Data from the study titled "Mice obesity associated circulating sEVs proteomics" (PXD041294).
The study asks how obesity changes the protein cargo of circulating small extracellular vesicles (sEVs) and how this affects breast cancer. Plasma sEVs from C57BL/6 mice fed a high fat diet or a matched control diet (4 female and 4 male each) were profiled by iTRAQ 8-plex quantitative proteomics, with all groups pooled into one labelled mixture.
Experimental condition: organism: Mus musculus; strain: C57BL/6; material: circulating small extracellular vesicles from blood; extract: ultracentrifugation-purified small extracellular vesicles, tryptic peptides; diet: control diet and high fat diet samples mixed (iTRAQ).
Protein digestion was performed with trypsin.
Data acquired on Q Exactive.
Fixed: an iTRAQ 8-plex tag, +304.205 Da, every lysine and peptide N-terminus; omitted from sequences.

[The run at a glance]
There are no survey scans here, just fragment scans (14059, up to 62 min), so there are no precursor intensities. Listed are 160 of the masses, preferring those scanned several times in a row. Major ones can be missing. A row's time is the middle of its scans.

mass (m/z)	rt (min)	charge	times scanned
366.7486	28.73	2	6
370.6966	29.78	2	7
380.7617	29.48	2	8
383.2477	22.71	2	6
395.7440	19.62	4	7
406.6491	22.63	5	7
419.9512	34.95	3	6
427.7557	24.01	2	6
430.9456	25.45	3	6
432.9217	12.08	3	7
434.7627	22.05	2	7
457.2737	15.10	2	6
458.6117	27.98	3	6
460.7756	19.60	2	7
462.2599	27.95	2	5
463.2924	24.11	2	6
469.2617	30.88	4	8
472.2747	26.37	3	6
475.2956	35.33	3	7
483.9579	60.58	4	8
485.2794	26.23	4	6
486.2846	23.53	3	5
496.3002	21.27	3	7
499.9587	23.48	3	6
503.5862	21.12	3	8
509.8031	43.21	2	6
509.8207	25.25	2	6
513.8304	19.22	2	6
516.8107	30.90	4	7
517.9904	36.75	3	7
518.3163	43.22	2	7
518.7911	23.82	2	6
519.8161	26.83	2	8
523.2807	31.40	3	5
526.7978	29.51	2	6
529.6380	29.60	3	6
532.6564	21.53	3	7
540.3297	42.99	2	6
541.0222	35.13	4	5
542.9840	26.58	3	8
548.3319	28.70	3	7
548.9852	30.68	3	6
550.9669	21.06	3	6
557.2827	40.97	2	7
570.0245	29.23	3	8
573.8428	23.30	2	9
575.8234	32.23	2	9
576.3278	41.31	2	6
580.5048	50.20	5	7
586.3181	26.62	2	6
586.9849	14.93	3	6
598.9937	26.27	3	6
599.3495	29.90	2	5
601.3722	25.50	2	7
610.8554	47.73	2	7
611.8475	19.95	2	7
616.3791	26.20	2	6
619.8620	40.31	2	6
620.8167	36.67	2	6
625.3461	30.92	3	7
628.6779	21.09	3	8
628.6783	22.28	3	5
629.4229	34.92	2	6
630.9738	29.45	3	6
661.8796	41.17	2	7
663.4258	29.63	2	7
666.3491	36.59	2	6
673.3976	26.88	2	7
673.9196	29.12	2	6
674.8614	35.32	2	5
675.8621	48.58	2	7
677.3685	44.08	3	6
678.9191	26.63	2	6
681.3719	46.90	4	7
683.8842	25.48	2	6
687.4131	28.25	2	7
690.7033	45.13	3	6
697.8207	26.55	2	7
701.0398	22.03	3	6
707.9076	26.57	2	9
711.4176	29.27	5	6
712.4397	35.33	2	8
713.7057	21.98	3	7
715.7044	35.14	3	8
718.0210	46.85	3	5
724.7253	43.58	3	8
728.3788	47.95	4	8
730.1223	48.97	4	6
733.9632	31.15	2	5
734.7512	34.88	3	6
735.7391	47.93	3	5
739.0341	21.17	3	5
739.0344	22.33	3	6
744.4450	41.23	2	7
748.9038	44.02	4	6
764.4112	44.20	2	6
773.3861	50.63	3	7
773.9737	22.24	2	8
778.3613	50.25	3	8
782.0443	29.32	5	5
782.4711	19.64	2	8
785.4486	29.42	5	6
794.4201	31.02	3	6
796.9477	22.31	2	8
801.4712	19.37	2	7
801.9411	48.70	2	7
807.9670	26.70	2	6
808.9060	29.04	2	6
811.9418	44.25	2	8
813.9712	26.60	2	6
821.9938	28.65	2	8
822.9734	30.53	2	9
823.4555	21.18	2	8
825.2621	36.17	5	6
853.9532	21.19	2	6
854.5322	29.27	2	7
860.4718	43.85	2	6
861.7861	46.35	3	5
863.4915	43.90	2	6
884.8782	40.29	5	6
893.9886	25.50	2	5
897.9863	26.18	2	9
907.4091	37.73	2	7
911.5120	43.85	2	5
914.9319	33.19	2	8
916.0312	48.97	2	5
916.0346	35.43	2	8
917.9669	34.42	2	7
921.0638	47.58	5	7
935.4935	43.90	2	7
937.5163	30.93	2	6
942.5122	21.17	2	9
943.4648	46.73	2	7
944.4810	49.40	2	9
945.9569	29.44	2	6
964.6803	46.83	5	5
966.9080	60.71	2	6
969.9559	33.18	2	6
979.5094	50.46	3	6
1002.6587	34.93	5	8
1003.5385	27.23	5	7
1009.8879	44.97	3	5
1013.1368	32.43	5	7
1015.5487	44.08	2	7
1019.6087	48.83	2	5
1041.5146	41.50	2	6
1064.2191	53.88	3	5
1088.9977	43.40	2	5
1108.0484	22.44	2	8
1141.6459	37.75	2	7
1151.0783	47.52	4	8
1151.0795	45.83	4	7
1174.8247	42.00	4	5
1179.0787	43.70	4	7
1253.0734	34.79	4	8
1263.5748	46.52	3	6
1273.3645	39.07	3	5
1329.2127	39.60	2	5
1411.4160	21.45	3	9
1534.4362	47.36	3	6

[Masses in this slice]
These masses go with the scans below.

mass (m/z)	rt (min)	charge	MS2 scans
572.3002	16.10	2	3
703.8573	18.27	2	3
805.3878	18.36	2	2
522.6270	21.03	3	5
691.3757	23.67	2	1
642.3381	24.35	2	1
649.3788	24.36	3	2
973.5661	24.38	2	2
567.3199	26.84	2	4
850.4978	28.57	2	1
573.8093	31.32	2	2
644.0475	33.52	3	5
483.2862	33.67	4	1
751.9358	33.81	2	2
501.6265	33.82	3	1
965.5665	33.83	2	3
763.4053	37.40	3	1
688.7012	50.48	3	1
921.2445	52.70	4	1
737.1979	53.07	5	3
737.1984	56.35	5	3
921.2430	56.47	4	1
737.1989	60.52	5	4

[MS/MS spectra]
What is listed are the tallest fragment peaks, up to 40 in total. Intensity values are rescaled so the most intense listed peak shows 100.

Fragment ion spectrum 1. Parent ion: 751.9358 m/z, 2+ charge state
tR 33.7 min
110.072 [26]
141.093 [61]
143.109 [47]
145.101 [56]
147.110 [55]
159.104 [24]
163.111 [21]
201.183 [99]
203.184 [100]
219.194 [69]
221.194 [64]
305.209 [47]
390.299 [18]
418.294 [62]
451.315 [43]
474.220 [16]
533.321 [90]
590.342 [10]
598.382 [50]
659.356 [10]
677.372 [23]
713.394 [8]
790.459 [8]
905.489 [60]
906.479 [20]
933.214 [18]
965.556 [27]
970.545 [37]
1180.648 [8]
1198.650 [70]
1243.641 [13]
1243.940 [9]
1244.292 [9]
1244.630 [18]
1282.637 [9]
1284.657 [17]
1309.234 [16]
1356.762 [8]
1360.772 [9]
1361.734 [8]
Peptide matches:
1. IDGSLDFK, 99%
Explained peaks:
* 451.315 = y1
* 598.382 = y2
* 970.545 = y6
* 418.294 = b1
* 533.321 = b2
* 590.342 = b3
* 677.372 = b4
* 790.459 = b5
* 905.489 = b6
* 659.356 = b4-H2O
* 390.299 = a1
* 305.209 = intact tag

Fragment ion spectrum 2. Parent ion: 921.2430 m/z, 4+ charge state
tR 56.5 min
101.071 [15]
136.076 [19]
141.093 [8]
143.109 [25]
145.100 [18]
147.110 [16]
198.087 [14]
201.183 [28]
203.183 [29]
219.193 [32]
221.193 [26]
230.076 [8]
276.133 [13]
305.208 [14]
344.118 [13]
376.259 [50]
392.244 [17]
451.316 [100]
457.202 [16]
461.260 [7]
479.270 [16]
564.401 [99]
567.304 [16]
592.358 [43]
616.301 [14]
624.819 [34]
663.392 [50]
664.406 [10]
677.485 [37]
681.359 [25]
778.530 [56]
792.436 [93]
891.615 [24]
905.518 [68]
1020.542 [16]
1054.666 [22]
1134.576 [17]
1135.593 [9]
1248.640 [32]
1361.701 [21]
Peptide matches:
1. SSIAELN[Deamidated]NNIQSVSDTSSVTFQYLTLLK, 85%
2. SSIAELNNN[Deamidated]IQSVSDTSSVTFQYLTLLK, 5%
3. SSIAELNN[Deamidated]NIQSVSDTSSVTFQYLTLLK, 5%
Explained peaks (best match):
* 451.316 = y1
* 564.401 = y2
* 677.485 = y3
* 778.530 = y4
* 891.615 = y5
* 1054.666 = y6
* 392.244 = b1
* 479.270 = b2
* 592.358 = b3
* 663.392 = b4
* 792.436 = b5
* 905.518 = b6
* 1020.542 = b7
* 1134.576 = b8
* 1248.640 = b9
* 1361.701 = b10
* 461.260 = b2-H2O
* 230.076 = int N[Deamidated]N
* 276.133 = int FQ
* 344.118 = int N[Deamidated]NN
* 457.202 = int LN[Deamidated]NN
* 101.071 = imm. Q
* 136.076 = imm. Y
* 305.208 = intact tag

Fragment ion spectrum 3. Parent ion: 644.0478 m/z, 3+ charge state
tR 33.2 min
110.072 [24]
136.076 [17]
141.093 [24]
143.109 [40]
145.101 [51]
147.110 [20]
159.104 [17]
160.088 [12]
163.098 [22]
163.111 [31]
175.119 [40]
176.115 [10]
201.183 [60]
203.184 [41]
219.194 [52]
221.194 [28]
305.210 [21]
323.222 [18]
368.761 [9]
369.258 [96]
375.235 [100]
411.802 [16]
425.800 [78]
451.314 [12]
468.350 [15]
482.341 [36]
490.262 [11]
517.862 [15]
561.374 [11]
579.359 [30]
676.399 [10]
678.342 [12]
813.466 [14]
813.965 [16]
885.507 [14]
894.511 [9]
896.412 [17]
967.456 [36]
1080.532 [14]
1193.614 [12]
Peptide matches:
1. KLIASMTSDSLR, 99%
Explained peaks:
* 175.119 = y1
* 375.235 = y3
* 490.262 = y4
* 678.342 = y6
* 896.412 = y8
* 967.456 = y9
* 1080.532 = y10
* 1193.614 = y11
* 369.258 = b1++
* 425.800 = b2++
* 482.341 = b3++
* 517.862 = b4++
* 561.374 = b5++
* 813.466 = b10-NH3++
* 305.210 = intact tag
* 813.965 = b10-NH3++ iso1

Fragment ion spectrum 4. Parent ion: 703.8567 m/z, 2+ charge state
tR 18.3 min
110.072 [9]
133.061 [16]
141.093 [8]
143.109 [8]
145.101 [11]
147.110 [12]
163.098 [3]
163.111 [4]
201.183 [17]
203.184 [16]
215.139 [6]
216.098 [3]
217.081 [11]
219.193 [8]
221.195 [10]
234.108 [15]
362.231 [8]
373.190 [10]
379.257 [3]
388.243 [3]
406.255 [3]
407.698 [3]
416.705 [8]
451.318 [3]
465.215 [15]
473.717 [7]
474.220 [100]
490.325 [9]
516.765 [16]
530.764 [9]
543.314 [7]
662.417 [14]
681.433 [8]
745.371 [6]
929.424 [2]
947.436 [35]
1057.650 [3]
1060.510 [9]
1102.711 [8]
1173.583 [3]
Peptide matches:
1. THSDSDILTN, 99%
Explained peaks:
* 133.061 = y1
* 234.108 = y2
* 406.255 = b1
* 543.314 = b2
* 745.371 = b4
* 416.705 = b5++
* 947.436 = b6
* 474.220 = b6++
* 1060.510 = b7
* 530.764 = b7++
* 1173.583 = b8
* 216.098 = y2-H2O
* 217.081 = y2-NH3
* 407.698 = b5-H2O++
* 929.424 = b6-H2O
* 465.215 = b6-H2O++
* 215.139 = int LT
* 110.072 = imm. H

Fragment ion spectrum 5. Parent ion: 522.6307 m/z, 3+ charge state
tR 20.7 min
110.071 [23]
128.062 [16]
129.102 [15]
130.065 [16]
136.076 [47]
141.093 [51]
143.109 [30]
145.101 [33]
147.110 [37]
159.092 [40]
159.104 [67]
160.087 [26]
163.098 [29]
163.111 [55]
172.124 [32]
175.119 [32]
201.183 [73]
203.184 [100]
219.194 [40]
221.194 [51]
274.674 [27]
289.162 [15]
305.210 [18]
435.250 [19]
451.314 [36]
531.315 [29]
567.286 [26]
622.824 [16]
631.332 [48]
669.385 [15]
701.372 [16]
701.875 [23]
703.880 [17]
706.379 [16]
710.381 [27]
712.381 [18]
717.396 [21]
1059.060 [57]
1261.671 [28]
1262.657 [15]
Peptide matches:
1. SRWYSMK, 90%
Explained peaks:
* 451.314 = y1
* 669.385 = y3
* 274.674 = b2++
* 531.315 = b2-NH3
* 717.396 = b3-NH3
* 136.076 = imm. Y
* 159.092 = imm. W
* 305.210 = intact tag

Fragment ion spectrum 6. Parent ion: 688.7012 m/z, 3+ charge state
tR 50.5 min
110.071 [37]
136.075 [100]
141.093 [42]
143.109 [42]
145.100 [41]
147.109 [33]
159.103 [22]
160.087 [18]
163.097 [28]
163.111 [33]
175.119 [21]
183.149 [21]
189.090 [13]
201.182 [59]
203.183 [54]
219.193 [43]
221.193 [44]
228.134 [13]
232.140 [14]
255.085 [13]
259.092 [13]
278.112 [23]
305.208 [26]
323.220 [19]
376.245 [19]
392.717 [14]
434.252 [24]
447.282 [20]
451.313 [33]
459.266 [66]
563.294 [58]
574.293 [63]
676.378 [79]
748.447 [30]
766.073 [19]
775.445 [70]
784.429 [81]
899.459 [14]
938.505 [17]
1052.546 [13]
Peptide matches:
1. EELVYNLDPLN[Deamidated]NLGR, 98%
Explained peaks:
* 175.119 = y1
* 232.140 = y2
* 459.266 = y4
* 574.293 = y5
* 784.429 = y7
* 392.717 = y7++
* 899.459 = y8
* 434.252 = b1
* 563.294 = b2
* 676.378 = b3
* 775.445 = b4
* 938.505 = b5
* 1052.546 = b6
* 228.134 = int NL
* 278.112 = int YN
* 136.075 = imm. Y

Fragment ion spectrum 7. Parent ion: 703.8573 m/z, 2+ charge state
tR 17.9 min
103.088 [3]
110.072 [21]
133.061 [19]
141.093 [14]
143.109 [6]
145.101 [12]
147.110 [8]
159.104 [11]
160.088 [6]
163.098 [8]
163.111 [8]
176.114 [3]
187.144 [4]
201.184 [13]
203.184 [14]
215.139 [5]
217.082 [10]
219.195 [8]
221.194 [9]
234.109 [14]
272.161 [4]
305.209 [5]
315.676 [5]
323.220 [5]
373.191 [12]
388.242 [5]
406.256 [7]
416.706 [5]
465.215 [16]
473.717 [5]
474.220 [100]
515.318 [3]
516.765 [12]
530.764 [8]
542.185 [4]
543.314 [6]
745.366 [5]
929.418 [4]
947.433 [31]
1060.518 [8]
The same precursor as scan 4 and at about the same time. Recurring here: that scan's b4, b5++, b6, b6++, b7, b7++, y1 and y2.
Peptide matches:
1. THSDSDILTN, 99%
Explained peaks:
* 133.061 = y1
* 234.109 = y2
* 406.256 = b1
* 543.314 = b2
* 745.366 = b4
* 416.706 = b5++
* 947.433 = b6
* 474.220 = b6++
* 1060.518 = b7
* 530.764 = b7++
* 217.082 = y2-NH3
* 929.418 = b6-H2O
* 465.215 = b6-H2O++
* 515.318 = a2
* 187.144 = int LT-CO
* 215.139 = int LT
* 110.072 = imm. H
* 305.209 = intact tag

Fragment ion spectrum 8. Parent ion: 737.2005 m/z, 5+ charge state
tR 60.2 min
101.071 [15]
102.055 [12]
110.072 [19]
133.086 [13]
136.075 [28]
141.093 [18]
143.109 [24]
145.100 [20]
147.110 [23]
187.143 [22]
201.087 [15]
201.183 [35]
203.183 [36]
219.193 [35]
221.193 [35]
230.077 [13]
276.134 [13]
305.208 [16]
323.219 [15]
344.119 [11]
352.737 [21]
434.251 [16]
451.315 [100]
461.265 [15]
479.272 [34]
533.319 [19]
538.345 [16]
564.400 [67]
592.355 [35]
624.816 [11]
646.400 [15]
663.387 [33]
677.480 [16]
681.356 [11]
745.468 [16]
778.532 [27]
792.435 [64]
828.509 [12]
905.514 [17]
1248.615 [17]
Peptide matches:
1. SSIAELNNN[Deamidated]IQSVSDTSSVTFQYLTLLK, 35%
2. SSIAELNN[Deamidated]NIQSVSDTSSVTFQYLTLLK, 35%
3. SSIAELN[Deamidated]NNIQSVSDTSSVTFQYLTLLK, 20%
Explained peaks (best match):
* 451.315 = y1
* 564.400 = y2
* 677.480 = y3
* 778.532 = y4
* 479.272 = b2
* 592.355 = b3
* 663.387 = b4
* 792.435 = b5
* 905.514 = b6
* 1248.615 = b9
* 461.265 = b2-H2O
* 201.087 = int AE
* 230.077 = int NN[Deamidated]
* 276.134 = int FQ
* 344.119 = int NNN[Deamidated]
* 101.071 = imm. Q
* 102.055 = imm. E
* 136.075 = imm. Y
* 305.208 = intact tag

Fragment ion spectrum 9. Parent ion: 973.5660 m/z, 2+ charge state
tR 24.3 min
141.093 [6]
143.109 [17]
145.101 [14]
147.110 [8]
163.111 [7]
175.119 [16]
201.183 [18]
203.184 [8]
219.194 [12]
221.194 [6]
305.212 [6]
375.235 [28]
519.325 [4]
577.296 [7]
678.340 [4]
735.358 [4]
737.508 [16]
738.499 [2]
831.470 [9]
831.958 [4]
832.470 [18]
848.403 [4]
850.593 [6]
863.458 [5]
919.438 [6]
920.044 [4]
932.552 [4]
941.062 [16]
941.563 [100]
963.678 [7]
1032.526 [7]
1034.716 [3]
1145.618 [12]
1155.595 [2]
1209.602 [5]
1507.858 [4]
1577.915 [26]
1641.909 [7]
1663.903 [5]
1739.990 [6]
Compared with scan 3, the neutral mass is about 16.00 Da heavier. The peaks in common include scan 3's y1, y3 and y6. Shifted by that mass: scan 3's y11 to 1209.602.
Peptide matches:
1. KLIASM[Oxidation]TSDSLR, 99%
Explained peaks:
* 175.119 = y1
* 375.235 = y3
* 577.296 = y5
* 678.340 = y6
* 1209.602 = y11
* 737.508 = b1
* 850.593 = b2
* 963.678 = b3
* 1034.716 = b4
* 1032.526 = y10-CH4SO
* 1145.618 = y11-CH4SO
* 1641.909 = b10-NH3
* 941.563 = parent-CH4SO++
* 305.212 = intact tag

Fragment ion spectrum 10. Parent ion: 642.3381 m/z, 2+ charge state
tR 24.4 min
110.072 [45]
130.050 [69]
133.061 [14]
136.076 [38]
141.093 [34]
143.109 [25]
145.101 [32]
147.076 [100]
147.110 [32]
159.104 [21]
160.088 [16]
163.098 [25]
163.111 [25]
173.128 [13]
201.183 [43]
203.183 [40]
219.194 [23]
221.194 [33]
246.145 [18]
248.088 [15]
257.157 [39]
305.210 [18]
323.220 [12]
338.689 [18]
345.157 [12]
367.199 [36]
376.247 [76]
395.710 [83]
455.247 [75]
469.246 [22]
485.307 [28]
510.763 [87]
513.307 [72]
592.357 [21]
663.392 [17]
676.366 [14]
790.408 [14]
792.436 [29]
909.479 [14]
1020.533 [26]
Peptide matches:
1. AHYGGFTVQ, 99%
Explained peaks:
* 147.076 = y1
* 246.145 = y2
* 376.247 = b1
* 513.307 = b2
* 676.366 = b3
* 367.199 = b4++
* 790.408 = b5
* 395.710 = b5++
* 469.246 = b6++
* 130.050 = y1-NH3
* 1020.533 = b7-H2O
* 510.763 = b7-H2O++
* 485.307 = a2
* 110.072 = imm. H
* 136.076 = imm. Y
* 305.210 = intact tag

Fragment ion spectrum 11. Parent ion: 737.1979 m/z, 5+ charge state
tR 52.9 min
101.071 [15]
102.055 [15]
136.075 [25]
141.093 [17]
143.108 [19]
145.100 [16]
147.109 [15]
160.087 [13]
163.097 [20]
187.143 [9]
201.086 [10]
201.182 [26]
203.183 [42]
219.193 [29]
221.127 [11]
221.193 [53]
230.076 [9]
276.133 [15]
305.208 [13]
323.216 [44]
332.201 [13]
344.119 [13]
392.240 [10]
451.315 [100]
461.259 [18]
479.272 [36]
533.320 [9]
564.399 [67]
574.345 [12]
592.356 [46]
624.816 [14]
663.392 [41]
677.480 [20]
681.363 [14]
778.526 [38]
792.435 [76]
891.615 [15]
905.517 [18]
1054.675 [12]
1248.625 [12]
Peptide matches:
1. SSIAELNN[Deamidated]NIQSVSDTSSVTFQYLTLLK, 35%
2. SSIAELNNN[Deamidated]IQSVSDTSSVTFQYLTLLK, 30%
3. SSIAELN[Deamidated]NNIQSVSDTSSVTFQYLTLLK, 25%
Explained peaks (best match):
* 451.315 = y1
* 564.399 = y2
* 677.480 = y3
* 778.526 = y4
* 891.615 = y5
* 1054.675 = y6
* 392.240 = b1
* 479.272 = b2
* 592.356 = b3
* 663.392 = b4
* 792.435 = b5
* 905.517 = b6
* 1248.625 = b9
* 461.259 = b2-H2O
* 574.345 = b3-H2O
* 201.086 = int AE
* 230.076 = int NN[Deamidated]
* 276.133 = int FQ
* 344.119 = int NN[Deamidated]N
* 101.071 = imm. Q
* 102.055 = imm. E
* 136.075 = imm. Y
* 305.208 = intact tag

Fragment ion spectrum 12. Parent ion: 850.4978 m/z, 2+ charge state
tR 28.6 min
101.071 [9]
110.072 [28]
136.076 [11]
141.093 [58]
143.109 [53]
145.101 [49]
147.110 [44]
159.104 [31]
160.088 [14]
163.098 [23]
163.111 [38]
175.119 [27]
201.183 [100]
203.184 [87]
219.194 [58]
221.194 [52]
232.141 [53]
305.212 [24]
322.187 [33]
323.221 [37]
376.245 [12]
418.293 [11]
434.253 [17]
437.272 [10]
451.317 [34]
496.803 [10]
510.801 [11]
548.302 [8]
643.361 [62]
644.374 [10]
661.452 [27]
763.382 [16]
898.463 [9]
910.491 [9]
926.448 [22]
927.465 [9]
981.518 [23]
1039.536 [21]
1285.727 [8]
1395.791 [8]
Peptide matches:
1. ENSQYLPIK, 90%
Explained peaks:
* 451.317 = y1
* 661.452 = y3
* 434.253 = b1
* 548.302 = b2
* 763.382 = b4
* 926.448 = b5
* 1039.536 = b6
* 101.071 = imm. Q
* 136.076 = imm. Y
* 305.212 = intact tag

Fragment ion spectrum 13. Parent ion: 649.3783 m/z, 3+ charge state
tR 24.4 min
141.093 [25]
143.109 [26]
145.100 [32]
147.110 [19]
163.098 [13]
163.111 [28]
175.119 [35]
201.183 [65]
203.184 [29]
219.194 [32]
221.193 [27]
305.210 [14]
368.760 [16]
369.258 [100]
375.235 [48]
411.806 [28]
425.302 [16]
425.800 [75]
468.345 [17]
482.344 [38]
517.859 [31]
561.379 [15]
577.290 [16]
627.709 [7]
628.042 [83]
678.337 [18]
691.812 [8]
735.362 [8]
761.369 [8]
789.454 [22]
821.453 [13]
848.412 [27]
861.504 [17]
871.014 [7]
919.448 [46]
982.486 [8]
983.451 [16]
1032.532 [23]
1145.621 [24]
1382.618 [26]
Same neutral mass as scan 9, in a different charge state and at about the same time. Shared peaks include that scan's y1, y3, y5 and y6.
Peptide matches:
1. KLIASM[Oxidation]TSDSLR, 99%
Explained peaks:
* 175.119 = y1
* 375.235 = y3
* 577.290 = y5
* 678.337 = y6
* 983.451 = y9
* 369.258 = b1++
* 425.800 = b2++
* 482.344 = b3++
* 517.859 = b4++
* 561.379 = b5++
* 848.412 = y8-CH4SO
* 919.448 = y9-CH4SO
* 1032.532 = y10-CH4SO
* 1145.621 = y11-CH4SO
* 821.453 = b10-NH3++
* 628.042 = parent-CH4SO+++
* 305.210 = intact tag

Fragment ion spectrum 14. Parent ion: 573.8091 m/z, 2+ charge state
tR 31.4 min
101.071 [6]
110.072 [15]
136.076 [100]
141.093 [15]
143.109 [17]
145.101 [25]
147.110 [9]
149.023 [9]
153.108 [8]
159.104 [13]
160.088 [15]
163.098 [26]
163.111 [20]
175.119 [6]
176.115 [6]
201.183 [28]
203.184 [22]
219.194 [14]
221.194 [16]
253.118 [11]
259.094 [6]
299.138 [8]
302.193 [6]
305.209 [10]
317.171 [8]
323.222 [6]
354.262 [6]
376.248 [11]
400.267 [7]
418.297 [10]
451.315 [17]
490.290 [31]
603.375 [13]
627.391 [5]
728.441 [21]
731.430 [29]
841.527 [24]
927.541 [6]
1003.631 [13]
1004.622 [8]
Peptide matches:
1. ANLQYYA, 70%
Explained peaks:
* 253.118 = y2
* 376.248 = b1
* 490.290 = b2
* 603.375 = b3
* 731.430 = b4
* 101.071 = imm. Q
* 136.076 = imm. Y
* 305.209 = intact tag

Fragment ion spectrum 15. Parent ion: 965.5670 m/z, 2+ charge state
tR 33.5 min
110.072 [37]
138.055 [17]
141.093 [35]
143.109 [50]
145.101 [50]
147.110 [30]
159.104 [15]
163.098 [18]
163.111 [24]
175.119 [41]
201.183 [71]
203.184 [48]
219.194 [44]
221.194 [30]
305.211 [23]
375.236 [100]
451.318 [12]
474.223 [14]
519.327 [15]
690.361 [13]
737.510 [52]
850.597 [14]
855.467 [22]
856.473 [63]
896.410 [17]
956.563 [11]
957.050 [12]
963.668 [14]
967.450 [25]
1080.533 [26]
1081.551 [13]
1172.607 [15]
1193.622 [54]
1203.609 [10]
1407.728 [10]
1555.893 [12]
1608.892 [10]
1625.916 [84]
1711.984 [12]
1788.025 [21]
Same neutral mass as scan 3, in a different charge state and at about the same time. Shared peaks include scan 3's y1, y3, y8, y9, y10 and y11.
Peptide matches:
1. KLIASMTSDSLR, 99%
Explained peaks:
* 175.119 = y1
* 375.236 = y3
* 896.410 = y8
* 967.450 = y9
* 1080.533 = y10
* 1193.622 = y11
* 737.510 = b1
* 850.597 = b2
* 963.668 = b3
* 1555.893 = b9
* 1625.916 = b10-NH3
* 956.563 = parent-H2O++
* 957.050 = parent-NH3++
* 305.211 = intact tag

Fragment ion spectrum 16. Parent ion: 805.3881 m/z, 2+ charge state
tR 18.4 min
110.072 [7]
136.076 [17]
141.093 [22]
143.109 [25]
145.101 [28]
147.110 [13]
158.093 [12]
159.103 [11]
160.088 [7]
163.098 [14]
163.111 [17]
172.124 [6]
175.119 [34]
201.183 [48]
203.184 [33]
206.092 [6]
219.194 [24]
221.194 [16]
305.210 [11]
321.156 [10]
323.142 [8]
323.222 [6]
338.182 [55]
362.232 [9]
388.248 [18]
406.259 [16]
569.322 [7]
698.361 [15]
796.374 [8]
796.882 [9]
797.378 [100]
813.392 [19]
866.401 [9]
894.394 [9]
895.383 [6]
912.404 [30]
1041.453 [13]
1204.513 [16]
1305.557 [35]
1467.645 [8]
Peptide matches:
1. TYEN[Deamidated]GSSVEYR, 99%
Explained peaks:
* 175.119 = y1
* 338.182 = y2
* 797.378 = y7
* 912.404 = y8
* 1041.453 = y9
* 1204.513 = y10
* 406.259 = b1
* 569.322 = b2
* 698.361 = b3
* 813.392 = b4
* 158.093 = y1-NH3
* 321.156 = y2-NH3
* 894.394 = y8-H2O
* 895.383 = y8-NH3
* 796.374 = parent-H2O++
* 796.882 = parent-NH3++
* 136.076 = imm. Y
* 305.210 = intact tag

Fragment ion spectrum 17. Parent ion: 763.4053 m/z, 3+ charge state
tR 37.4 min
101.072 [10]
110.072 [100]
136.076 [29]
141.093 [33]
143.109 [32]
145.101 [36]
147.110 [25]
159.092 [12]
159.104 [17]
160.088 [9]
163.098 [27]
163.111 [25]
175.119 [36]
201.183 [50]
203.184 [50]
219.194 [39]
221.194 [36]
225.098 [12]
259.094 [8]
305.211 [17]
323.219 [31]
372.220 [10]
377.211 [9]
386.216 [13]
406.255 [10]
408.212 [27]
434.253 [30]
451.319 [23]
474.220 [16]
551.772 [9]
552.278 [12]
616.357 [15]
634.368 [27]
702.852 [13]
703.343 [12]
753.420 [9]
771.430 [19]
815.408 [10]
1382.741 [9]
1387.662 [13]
Peptide matches:
1. ELSHLPTLYDYSAYRR, 90%
Explained peaks:
* 175.119 = y1
* 815.408 = y6
* 408.212 = y6++
* 702.852 = y11++
* 552.278 = y13+++
* 434.253 = b1
* 634.368 = b3
* 771.430 = b4
* 386.216 = b4++
* 1387.662 = y11-NH3
* 616.357 = b3-H2O
* 753.420 = b4-H2O
* 377.211 = b4-H2O++
* 406.255 = a1
* 110.072 = imm. H
* 136.076 = imm. Y
* 305.211 = intact tag

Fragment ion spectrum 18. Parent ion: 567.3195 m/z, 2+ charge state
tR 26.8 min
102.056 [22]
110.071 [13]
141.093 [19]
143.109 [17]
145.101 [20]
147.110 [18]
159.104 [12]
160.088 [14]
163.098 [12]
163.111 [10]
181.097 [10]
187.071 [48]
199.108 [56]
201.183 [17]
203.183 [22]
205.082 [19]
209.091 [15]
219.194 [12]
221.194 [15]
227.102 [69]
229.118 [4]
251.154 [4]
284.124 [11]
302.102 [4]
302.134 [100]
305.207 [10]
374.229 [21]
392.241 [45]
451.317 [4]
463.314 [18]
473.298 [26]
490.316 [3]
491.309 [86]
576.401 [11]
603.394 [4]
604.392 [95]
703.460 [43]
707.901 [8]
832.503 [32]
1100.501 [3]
Peptide matches:
1. SVIVEPEG, 99%
Explained peaks:
* 205.082 = y2
* 302.134 = y3
* 392.241 = b1
* 491.309 = b2
* 604.392 = b3
* 703.460 = b4
* 832.503 = b5
* 187.071 = y2-H2O
* 284.124 = y3-H2O
* 473.298 = b2-H2O
* 463.314 = a2
* 576.401 = a3
* 199.108 = int EP-CO
* 209.091 = int EP-H2O
* 227.102 = int EP
* 229.118 = int VE
* 102.056 = imm. E

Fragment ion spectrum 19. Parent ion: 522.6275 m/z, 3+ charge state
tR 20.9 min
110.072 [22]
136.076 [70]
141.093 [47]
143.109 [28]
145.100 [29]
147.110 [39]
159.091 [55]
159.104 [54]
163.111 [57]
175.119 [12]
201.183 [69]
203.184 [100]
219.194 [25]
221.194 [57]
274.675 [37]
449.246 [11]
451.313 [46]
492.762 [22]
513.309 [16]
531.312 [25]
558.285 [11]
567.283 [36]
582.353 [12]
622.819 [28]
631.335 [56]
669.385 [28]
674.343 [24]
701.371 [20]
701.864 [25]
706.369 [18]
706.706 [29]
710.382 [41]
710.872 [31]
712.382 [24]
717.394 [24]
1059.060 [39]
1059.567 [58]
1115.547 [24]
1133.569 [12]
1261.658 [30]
The same precursor as scan 5 and at about the same time. The peaks in common include that scan's b2++, y1 and y3.
Peptide matches:
1. SRWYSMK, 95%
Explained peaks:
* 451.313 = y1
* 582.353 = y2
* 669.385 = y3
* 274.675 = b2++
* 449.246 = b4++
* 492.762 = b5++
* 1115.547 = b6
* 558.285 = b6++
* 531.312 = b2-NH3
* 717.394 = b3-NH3
* 136.076 = imm. Y
* 159.091 = imm. W

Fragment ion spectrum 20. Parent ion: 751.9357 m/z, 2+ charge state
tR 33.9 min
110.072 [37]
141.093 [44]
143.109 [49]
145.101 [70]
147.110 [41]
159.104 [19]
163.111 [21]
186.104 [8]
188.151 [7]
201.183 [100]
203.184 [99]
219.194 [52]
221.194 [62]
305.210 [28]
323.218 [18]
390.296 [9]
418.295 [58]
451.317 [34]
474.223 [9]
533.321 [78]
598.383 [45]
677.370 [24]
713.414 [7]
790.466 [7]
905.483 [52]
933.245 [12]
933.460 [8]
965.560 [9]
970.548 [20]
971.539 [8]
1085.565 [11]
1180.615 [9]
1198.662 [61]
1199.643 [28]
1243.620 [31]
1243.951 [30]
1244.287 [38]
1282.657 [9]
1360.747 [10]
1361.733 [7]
Same precursor as scan 1 and at about the same time. The peaks in common include that scan's b1, b2, b4, b5, b6, y1, y2 and y6.
Peptide matches:
1. IDGSLDFK, 99%
Explained peaks:
* 451.317 = y1
* 598.383 = y2
* 713.414 = y3
* 970.548 = y6
* 1085.565 = y7
* 418.295 = b1
* 533.321 = b2
* 677.370 = b4
* 790.466 = b5
* 905.483 = b6
* 390.296 = a1
* 305.210 = intact tag

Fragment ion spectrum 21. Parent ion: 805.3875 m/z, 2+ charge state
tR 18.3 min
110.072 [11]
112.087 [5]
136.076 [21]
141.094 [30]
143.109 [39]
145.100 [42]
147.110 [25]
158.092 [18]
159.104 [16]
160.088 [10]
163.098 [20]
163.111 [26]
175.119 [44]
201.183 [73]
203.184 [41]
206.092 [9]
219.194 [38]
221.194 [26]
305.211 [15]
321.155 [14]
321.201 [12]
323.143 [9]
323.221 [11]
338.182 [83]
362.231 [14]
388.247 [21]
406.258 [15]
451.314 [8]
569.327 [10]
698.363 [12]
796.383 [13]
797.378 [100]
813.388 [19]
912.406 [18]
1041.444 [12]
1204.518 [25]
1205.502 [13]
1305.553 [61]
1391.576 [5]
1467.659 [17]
Same precursor as scan 16 and at about the same time. Shared peaks include scan 16's b3, b4, y1, y2, y7, y8, y9 and y10.
Peptide matches:
1. TYEN[Deamidated]GSSVEYR, 99%
Explained peaks:
* 175.119 = y1
* 338.182 = y2
* 797.378 = y7
* 912.406 = y8
* 1041.444 = y9
* 1204.518 = y10
* 406.258 = b1
* 569.327 = b2
* 698.363 = b3
* 813.388 = b4
* 158.092 = y1-NH3
* 321.155 = y2-NH3
* 796.383 = parent-H2O++
* 112.087 = imm. R-NH3
* 136.076 = imm. Y
* 305.211 = intact tag

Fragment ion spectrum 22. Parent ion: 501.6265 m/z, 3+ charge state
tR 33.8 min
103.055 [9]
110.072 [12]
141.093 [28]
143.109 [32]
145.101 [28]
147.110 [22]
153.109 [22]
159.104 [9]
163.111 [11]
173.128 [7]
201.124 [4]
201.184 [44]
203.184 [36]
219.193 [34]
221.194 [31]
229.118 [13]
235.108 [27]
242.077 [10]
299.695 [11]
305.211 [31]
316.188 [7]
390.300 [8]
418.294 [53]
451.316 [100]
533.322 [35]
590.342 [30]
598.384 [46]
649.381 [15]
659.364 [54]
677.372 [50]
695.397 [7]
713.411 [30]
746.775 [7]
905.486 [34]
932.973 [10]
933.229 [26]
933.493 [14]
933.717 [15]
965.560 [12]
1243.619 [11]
Same neutral mass as scan 1, at another charge and at about the same time. Shared peaks include that scan's b1, b2, b3, b4, b6, y1 and y2.
Peptide matches:
1. IDGSLDFK, 99%
Explained peaks:
* 451.316 = y1
* 598.384 = y2
* 299.695 = y2++
* 713.411 = y3
* 418.294 = b1
* 533.322 = b2
* 590.342 = b3
* 677.372 = b4
* 905.486 = b6
* 695.397 = y3-H2O
* 659.364 = b4-H2O
* 390.300 = a1
* 649.381 = a4
* 173.128 = int SL-CO
* 201.124 = int SL
* 229.118 = int LD
* 305.211 = intact tag

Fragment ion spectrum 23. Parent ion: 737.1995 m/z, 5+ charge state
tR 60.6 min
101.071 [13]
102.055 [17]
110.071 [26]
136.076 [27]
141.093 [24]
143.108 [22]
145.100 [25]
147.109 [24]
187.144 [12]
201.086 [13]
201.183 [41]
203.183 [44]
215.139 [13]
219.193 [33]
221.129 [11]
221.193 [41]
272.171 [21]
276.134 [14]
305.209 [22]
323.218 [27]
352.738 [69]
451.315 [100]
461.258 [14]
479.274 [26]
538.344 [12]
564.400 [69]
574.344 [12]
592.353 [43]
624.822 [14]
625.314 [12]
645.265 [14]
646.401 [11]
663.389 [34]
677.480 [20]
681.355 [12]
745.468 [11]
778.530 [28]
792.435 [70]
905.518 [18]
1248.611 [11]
Peptide matches:
1. SSIAELNNN[Deamidated]IQSVSDTSSVTFQYLTLLK, 35%
2. SSIAELNN[Deamidated]NIQSVSDTSSVTFQYLTLLK, 30%
3. SSIAELN[Deamidated]NNIQSVSDTSSVTFQYLTLLK, 25%
Explained peaks (best match):
* 451.315 = y1
* 564.400 = y2
* 677.480 = y3
* 778.530 = y4
* 479.274 = b2
* 592.353 = b3
* 663.389 = b4
* 792.435 = b5
* 905.518 = b6
* 461.258 = b2-H2O
* 574.344 = b3-H2O
* 187.144 = int LT-CO
* 201.086 = int AE
* 215.139 = int LT
* 276.134 = int FQ
* 101.071 = imm. Q
* 102.055 = imm. E
* 136.076 = imm. Y
* 305.209 = intact tag

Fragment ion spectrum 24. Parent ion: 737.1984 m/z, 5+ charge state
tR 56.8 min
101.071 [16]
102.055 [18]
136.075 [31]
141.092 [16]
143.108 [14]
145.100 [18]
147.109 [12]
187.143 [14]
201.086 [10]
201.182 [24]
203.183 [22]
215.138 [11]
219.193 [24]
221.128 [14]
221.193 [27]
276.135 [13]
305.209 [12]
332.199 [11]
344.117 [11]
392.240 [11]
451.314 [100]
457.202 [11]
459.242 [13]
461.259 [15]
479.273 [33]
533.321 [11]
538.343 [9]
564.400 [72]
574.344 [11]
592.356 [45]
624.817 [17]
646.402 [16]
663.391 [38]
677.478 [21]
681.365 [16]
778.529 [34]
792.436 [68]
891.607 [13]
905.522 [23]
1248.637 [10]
Peptide matches:
1. SSIAELNNN[Deamidated]IQSVSDTSSVTFQYLTLLK, 35%
2. SSIAELNN[Deamidated]NIQSVSDTSSVTFQYLTLLK, 30%
3. SSIAELN[Deamidated]NNIQSVSDTSSVTFQYLTLLK, 25%
Explained peaks (best match):
* 451.314 = y1
* 564.400 = y2
* 677.478 = y3
* 778.529 = y4
* 891.607 = y5
* 392.240 = b1
* 479.273 = b2
* 592.356 = b3
* 663.391 = b4
* 792.436 = b5
* 905.522 = b6
* 1248.637 = b9
* 461.259 = b2-H2O
* 574.344 = b3-H2O
* 187.143 = int LT-CO
* 201.086 = int AE
* 215.138 = int LT
* 276.135 = int FQ
* 344.117 = int NNN[Deamidated]
* 457.202 = int LNNN[Deamidated]
* 101.071 = imm. Q
* 102.055 = imm. E
* 136.075 = imm. Y
* 305.209 = intact tag

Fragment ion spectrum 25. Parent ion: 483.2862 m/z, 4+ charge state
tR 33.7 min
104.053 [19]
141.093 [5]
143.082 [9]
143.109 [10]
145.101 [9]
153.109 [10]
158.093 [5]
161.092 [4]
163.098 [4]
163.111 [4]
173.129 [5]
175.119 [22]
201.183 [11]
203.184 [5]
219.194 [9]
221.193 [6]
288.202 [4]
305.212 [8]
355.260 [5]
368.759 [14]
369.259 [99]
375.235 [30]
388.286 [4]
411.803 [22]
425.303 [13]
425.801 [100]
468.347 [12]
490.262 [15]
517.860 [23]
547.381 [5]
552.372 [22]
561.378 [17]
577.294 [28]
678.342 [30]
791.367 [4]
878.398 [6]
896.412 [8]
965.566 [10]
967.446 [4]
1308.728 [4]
The same neutral mass as scan 15, at another charge and at about the same time. Recurring here: scan 15's y1, y3, y8 and y9.
Peptide matches:
1. KLIASMTSDSLR, 99%
Explained peaks:
* 175.119 = y1
* 288.202 = y2
* 375.235 = y3
* 490.262 = y4
* 577.294 = y5
* 678.342 = y6
* 896.412 = y8
* 967.446 = y9
* 369.259 = b1++
* 425.801 = b2++
* 517.860 = b4++
* 561.378 = b5++
* 158.093 = y1-NH3
* 791.367 = y7-H2O
* 878.398 = y8-H2O
* 552.372 = b5-H2O++
* 965.566 = parent++
* 104.053 = imm. M
* 305.212 = intact tag

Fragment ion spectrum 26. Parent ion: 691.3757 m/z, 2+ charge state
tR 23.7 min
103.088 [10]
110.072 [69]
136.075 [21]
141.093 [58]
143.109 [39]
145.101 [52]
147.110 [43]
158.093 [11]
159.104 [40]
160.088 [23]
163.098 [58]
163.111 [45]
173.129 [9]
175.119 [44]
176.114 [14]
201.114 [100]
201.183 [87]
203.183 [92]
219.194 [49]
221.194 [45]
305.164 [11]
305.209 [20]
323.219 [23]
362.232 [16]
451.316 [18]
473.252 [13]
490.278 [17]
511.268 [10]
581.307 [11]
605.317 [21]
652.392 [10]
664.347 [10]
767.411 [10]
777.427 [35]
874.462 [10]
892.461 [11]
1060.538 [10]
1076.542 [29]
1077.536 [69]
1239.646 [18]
Peptide matches:
1. GQDLSSPAFR, 99%
Explained peaks:
* 175.119 = y1
* 490.278 = y4
* 664.347 = y6
* 777.427 = y7
* 362.232 = b1
* 605.317 = b3
* 892.461 = b6
* 1060.538 = b8
* 158.093 = y1-NH3
* 305.164 = y2-NH3
* 473.252 = y4-NH3
* 874.462 = b6-H2O

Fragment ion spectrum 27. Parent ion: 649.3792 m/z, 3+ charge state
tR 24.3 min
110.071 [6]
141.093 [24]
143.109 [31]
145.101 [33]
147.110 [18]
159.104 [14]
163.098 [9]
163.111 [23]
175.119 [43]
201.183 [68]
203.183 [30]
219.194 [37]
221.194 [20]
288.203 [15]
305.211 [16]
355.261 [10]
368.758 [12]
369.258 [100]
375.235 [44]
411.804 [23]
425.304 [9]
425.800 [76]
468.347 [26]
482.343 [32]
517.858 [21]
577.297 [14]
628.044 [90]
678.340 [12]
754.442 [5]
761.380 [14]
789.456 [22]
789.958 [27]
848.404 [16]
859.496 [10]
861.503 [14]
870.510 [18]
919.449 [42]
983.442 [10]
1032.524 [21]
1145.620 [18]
Same neutral mass as scan 9, in a different charge state and at about the same time. Shared peaks include scan 9's y1, y3, y5 and y6.
Peptide matches:
1. KLIASM[Oxidation]TSDSLR, 99%
Explained peaks:
* 175.119 = y1
* 288.203 = y2
* 375.235 = y3
* 577.297 = y5
* 678.340 = y6
* 983.442 = y9
* 369.258 = b1++
* 425.800 = b2++
* 482.343 = b3++
* 517.858 = b4++
* 761.380 = y7-CH4SO
* 848.404 = y8-CH4SO
* 919.449 = y9-CH4SO
* 1032.524 = y10-CH4SO
* 1145.620 = y11-CH4SO
* 628.044 = parent-CH4SO+++
* 305.211 = intact tag

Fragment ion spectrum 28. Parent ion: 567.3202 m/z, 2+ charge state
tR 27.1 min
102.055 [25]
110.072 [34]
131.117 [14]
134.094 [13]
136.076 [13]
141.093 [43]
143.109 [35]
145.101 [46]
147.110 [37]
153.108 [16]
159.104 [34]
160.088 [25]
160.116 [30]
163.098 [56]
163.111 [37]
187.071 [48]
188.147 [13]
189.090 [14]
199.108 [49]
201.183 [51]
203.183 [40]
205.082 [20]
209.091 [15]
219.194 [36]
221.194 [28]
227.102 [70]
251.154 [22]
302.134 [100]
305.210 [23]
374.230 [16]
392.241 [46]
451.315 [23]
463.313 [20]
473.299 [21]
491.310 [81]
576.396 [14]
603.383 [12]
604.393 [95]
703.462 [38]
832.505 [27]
Same precursor as scan 18 and at about the same time. The peaks in common include that scan's b1, b2, b3, b4, b5, y2 and y3.
Peptide matches:
1. SVIVEPEG, 99%
Explained peaks:
* 205.082 = y2
* 302.134 = y3
* 392.241 = b1
* 491.310 = b2
* 604.393 = b3
* 703.462 = b4
* 832.505 = b5
* 187.071 = y2-H2O
* 473.299 = b2-H2O
* 463.313 = a2
* 576.396 = a3
* 102.055 = imm. E
* 305.210 = intact tag

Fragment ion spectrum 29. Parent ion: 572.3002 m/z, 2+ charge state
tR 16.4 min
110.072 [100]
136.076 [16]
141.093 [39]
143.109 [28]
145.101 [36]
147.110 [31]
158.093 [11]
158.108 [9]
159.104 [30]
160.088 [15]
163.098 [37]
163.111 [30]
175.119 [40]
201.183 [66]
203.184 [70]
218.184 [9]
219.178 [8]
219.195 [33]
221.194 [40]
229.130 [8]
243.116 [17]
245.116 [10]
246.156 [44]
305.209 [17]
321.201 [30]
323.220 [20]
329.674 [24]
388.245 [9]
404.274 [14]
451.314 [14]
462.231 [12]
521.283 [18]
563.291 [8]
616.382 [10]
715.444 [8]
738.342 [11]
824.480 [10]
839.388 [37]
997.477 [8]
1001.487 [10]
Peptide matches:
1. TFESEAR, 90%
Explained peaks:
* 175.119 = y1
* 246.156 = y2
* 462.231 = y4
* 738.342 = y6
* 158.093 = y1-NH3
* 229.130 = y2-NH3
* 563.291 = parent-H2O++

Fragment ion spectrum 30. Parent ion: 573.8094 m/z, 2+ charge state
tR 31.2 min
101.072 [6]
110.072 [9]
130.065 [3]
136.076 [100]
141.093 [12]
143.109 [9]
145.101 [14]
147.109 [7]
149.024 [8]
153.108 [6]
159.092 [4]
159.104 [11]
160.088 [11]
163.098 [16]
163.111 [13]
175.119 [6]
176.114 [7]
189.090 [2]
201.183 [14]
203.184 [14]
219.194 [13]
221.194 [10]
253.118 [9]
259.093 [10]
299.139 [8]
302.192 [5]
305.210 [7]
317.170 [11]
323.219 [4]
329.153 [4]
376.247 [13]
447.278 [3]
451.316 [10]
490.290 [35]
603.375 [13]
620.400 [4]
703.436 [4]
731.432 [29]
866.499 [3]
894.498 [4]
Peptide matches:
1. ANLQYYA, 70%
Explained peaks:
* 253.118 = y2
* 376.247 = b1
* 490.290 = b2
* 603.375 = b3
* 731.432 = b4
* 894.498 = b5
* 703.436 = a4
* 866.499 = a5
* 101.072 = imm. Q
* 136.076 = imm. Y
* 305.210 = intact tag

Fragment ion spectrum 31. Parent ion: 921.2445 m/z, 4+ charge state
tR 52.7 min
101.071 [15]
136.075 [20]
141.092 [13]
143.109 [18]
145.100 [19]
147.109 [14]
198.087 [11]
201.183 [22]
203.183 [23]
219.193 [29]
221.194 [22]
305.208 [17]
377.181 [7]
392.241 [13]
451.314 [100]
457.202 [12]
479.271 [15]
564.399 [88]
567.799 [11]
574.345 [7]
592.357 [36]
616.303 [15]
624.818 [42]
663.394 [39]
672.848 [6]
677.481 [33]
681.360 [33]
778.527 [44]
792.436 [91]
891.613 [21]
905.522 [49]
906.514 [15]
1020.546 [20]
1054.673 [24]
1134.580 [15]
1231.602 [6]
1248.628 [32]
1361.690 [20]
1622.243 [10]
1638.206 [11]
The same precursor as scan 2, but 4 min earlier. The peaks in common include scan 2's b8, b9, y1, y2, y3, y4, y5 and y6.
Peptide matches:
1. SSIAELN[Deamidated]NNIQSVSDTSSVTFQYLTLLK, 95%
Explained peaks:
* 451.314 = y1
* 564.399 = y2
* 677.481 = y3
* 778.527 = y4
* 891.613 = y5
* 1054.673 = y6
* 392.241 = b1
* 479.271 = b2
* 592.357 = b3
* 663.394 = b4
* 792.436 = b5
* 905.522 = b6
* 1020.546 = b7
* 1134.580 = b8
* 1248.628 = b9
* 574.345 = b3-H2O
* 1231.602 = b9-NH3
* 377.181 = int TFQ
* 457.202 = int LN[Deamidated]NN
* 101.071 = imm. Q
* 136.075 = imm. Y
* 305.208 = intact tag

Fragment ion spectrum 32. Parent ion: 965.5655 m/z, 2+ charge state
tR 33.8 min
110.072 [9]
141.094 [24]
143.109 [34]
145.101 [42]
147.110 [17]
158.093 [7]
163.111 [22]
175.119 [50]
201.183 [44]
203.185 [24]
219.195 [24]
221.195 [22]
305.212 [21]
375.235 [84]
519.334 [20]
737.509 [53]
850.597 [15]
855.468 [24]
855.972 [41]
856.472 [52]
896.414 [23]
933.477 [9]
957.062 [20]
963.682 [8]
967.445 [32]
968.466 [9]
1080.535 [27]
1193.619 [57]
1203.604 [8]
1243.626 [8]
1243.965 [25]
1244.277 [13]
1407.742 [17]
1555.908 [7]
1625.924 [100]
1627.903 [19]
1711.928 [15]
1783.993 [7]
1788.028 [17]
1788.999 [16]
Same neutral mass as scan 25, at another charge and at about the same time. Recurring here: scan 25's y1, y3, y8 and y9.
Peptide matches:
1. KLIASMTSDSLR, 99%
Explained peaks:
* 175.119 = y1
* 375.235 = y3
* 896.414 = y8
* 967.445 = y9
* 1080.535 = y10
* 1193.619 = y11
* 737.509 = b1
* 850.597 = b2
* 963.682 = b3
* 1555.908 = b9
* 158.093 = y1-NH3
* 305.212 = intact tag

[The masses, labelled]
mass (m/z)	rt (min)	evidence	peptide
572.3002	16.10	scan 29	TFESEAR
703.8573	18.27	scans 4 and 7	THSDSDILTN
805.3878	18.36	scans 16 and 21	TYEN[Deamidated]GSSVEYR
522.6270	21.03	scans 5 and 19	SRWYSMK
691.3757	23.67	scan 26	GQDLSSPAFR
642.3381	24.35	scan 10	AHYGGFTVQ
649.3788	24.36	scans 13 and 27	KLIASM[Oxidation]TSDSLR
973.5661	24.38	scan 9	KLIASM[Oxidation]TSDSLR
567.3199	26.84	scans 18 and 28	SVIVEPEG
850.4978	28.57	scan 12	ENSQYLPIK
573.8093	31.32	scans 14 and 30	ANLQYYA (uncertain)
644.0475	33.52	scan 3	KLIASMTSDSLR
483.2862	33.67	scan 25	KLIASMTSDSLR
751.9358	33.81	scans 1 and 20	IDGSLDFK
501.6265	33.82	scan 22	IDGSLDFK
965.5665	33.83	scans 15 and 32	KLIASMTSDSLR
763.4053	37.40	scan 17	ELSHLPTLYDYSAYRR
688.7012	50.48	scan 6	EELVYNLDPLN[Deamidated]NLGR
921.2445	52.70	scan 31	SSIAELN[Deamidated]NNIQSVSDTSSVTFQYLTLLK
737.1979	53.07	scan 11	SSIAELNN[Deamidated]NIQSVSDTSSVTFQYLTLLK (site uncertain)
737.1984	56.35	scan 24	SSIAELNNN[Deamidated]IQSVSDTSSVTFQYLTLLK (site uncertain)
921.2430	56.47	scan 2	SSIAELN[Deamidated]NNIQSVSDTSSVTFQYLTLLK (site uncertain)
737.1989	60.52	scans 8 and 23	SSIAELNNN[Deamidated]IQSVSDTSSVTFQYLTLLK (uncertain)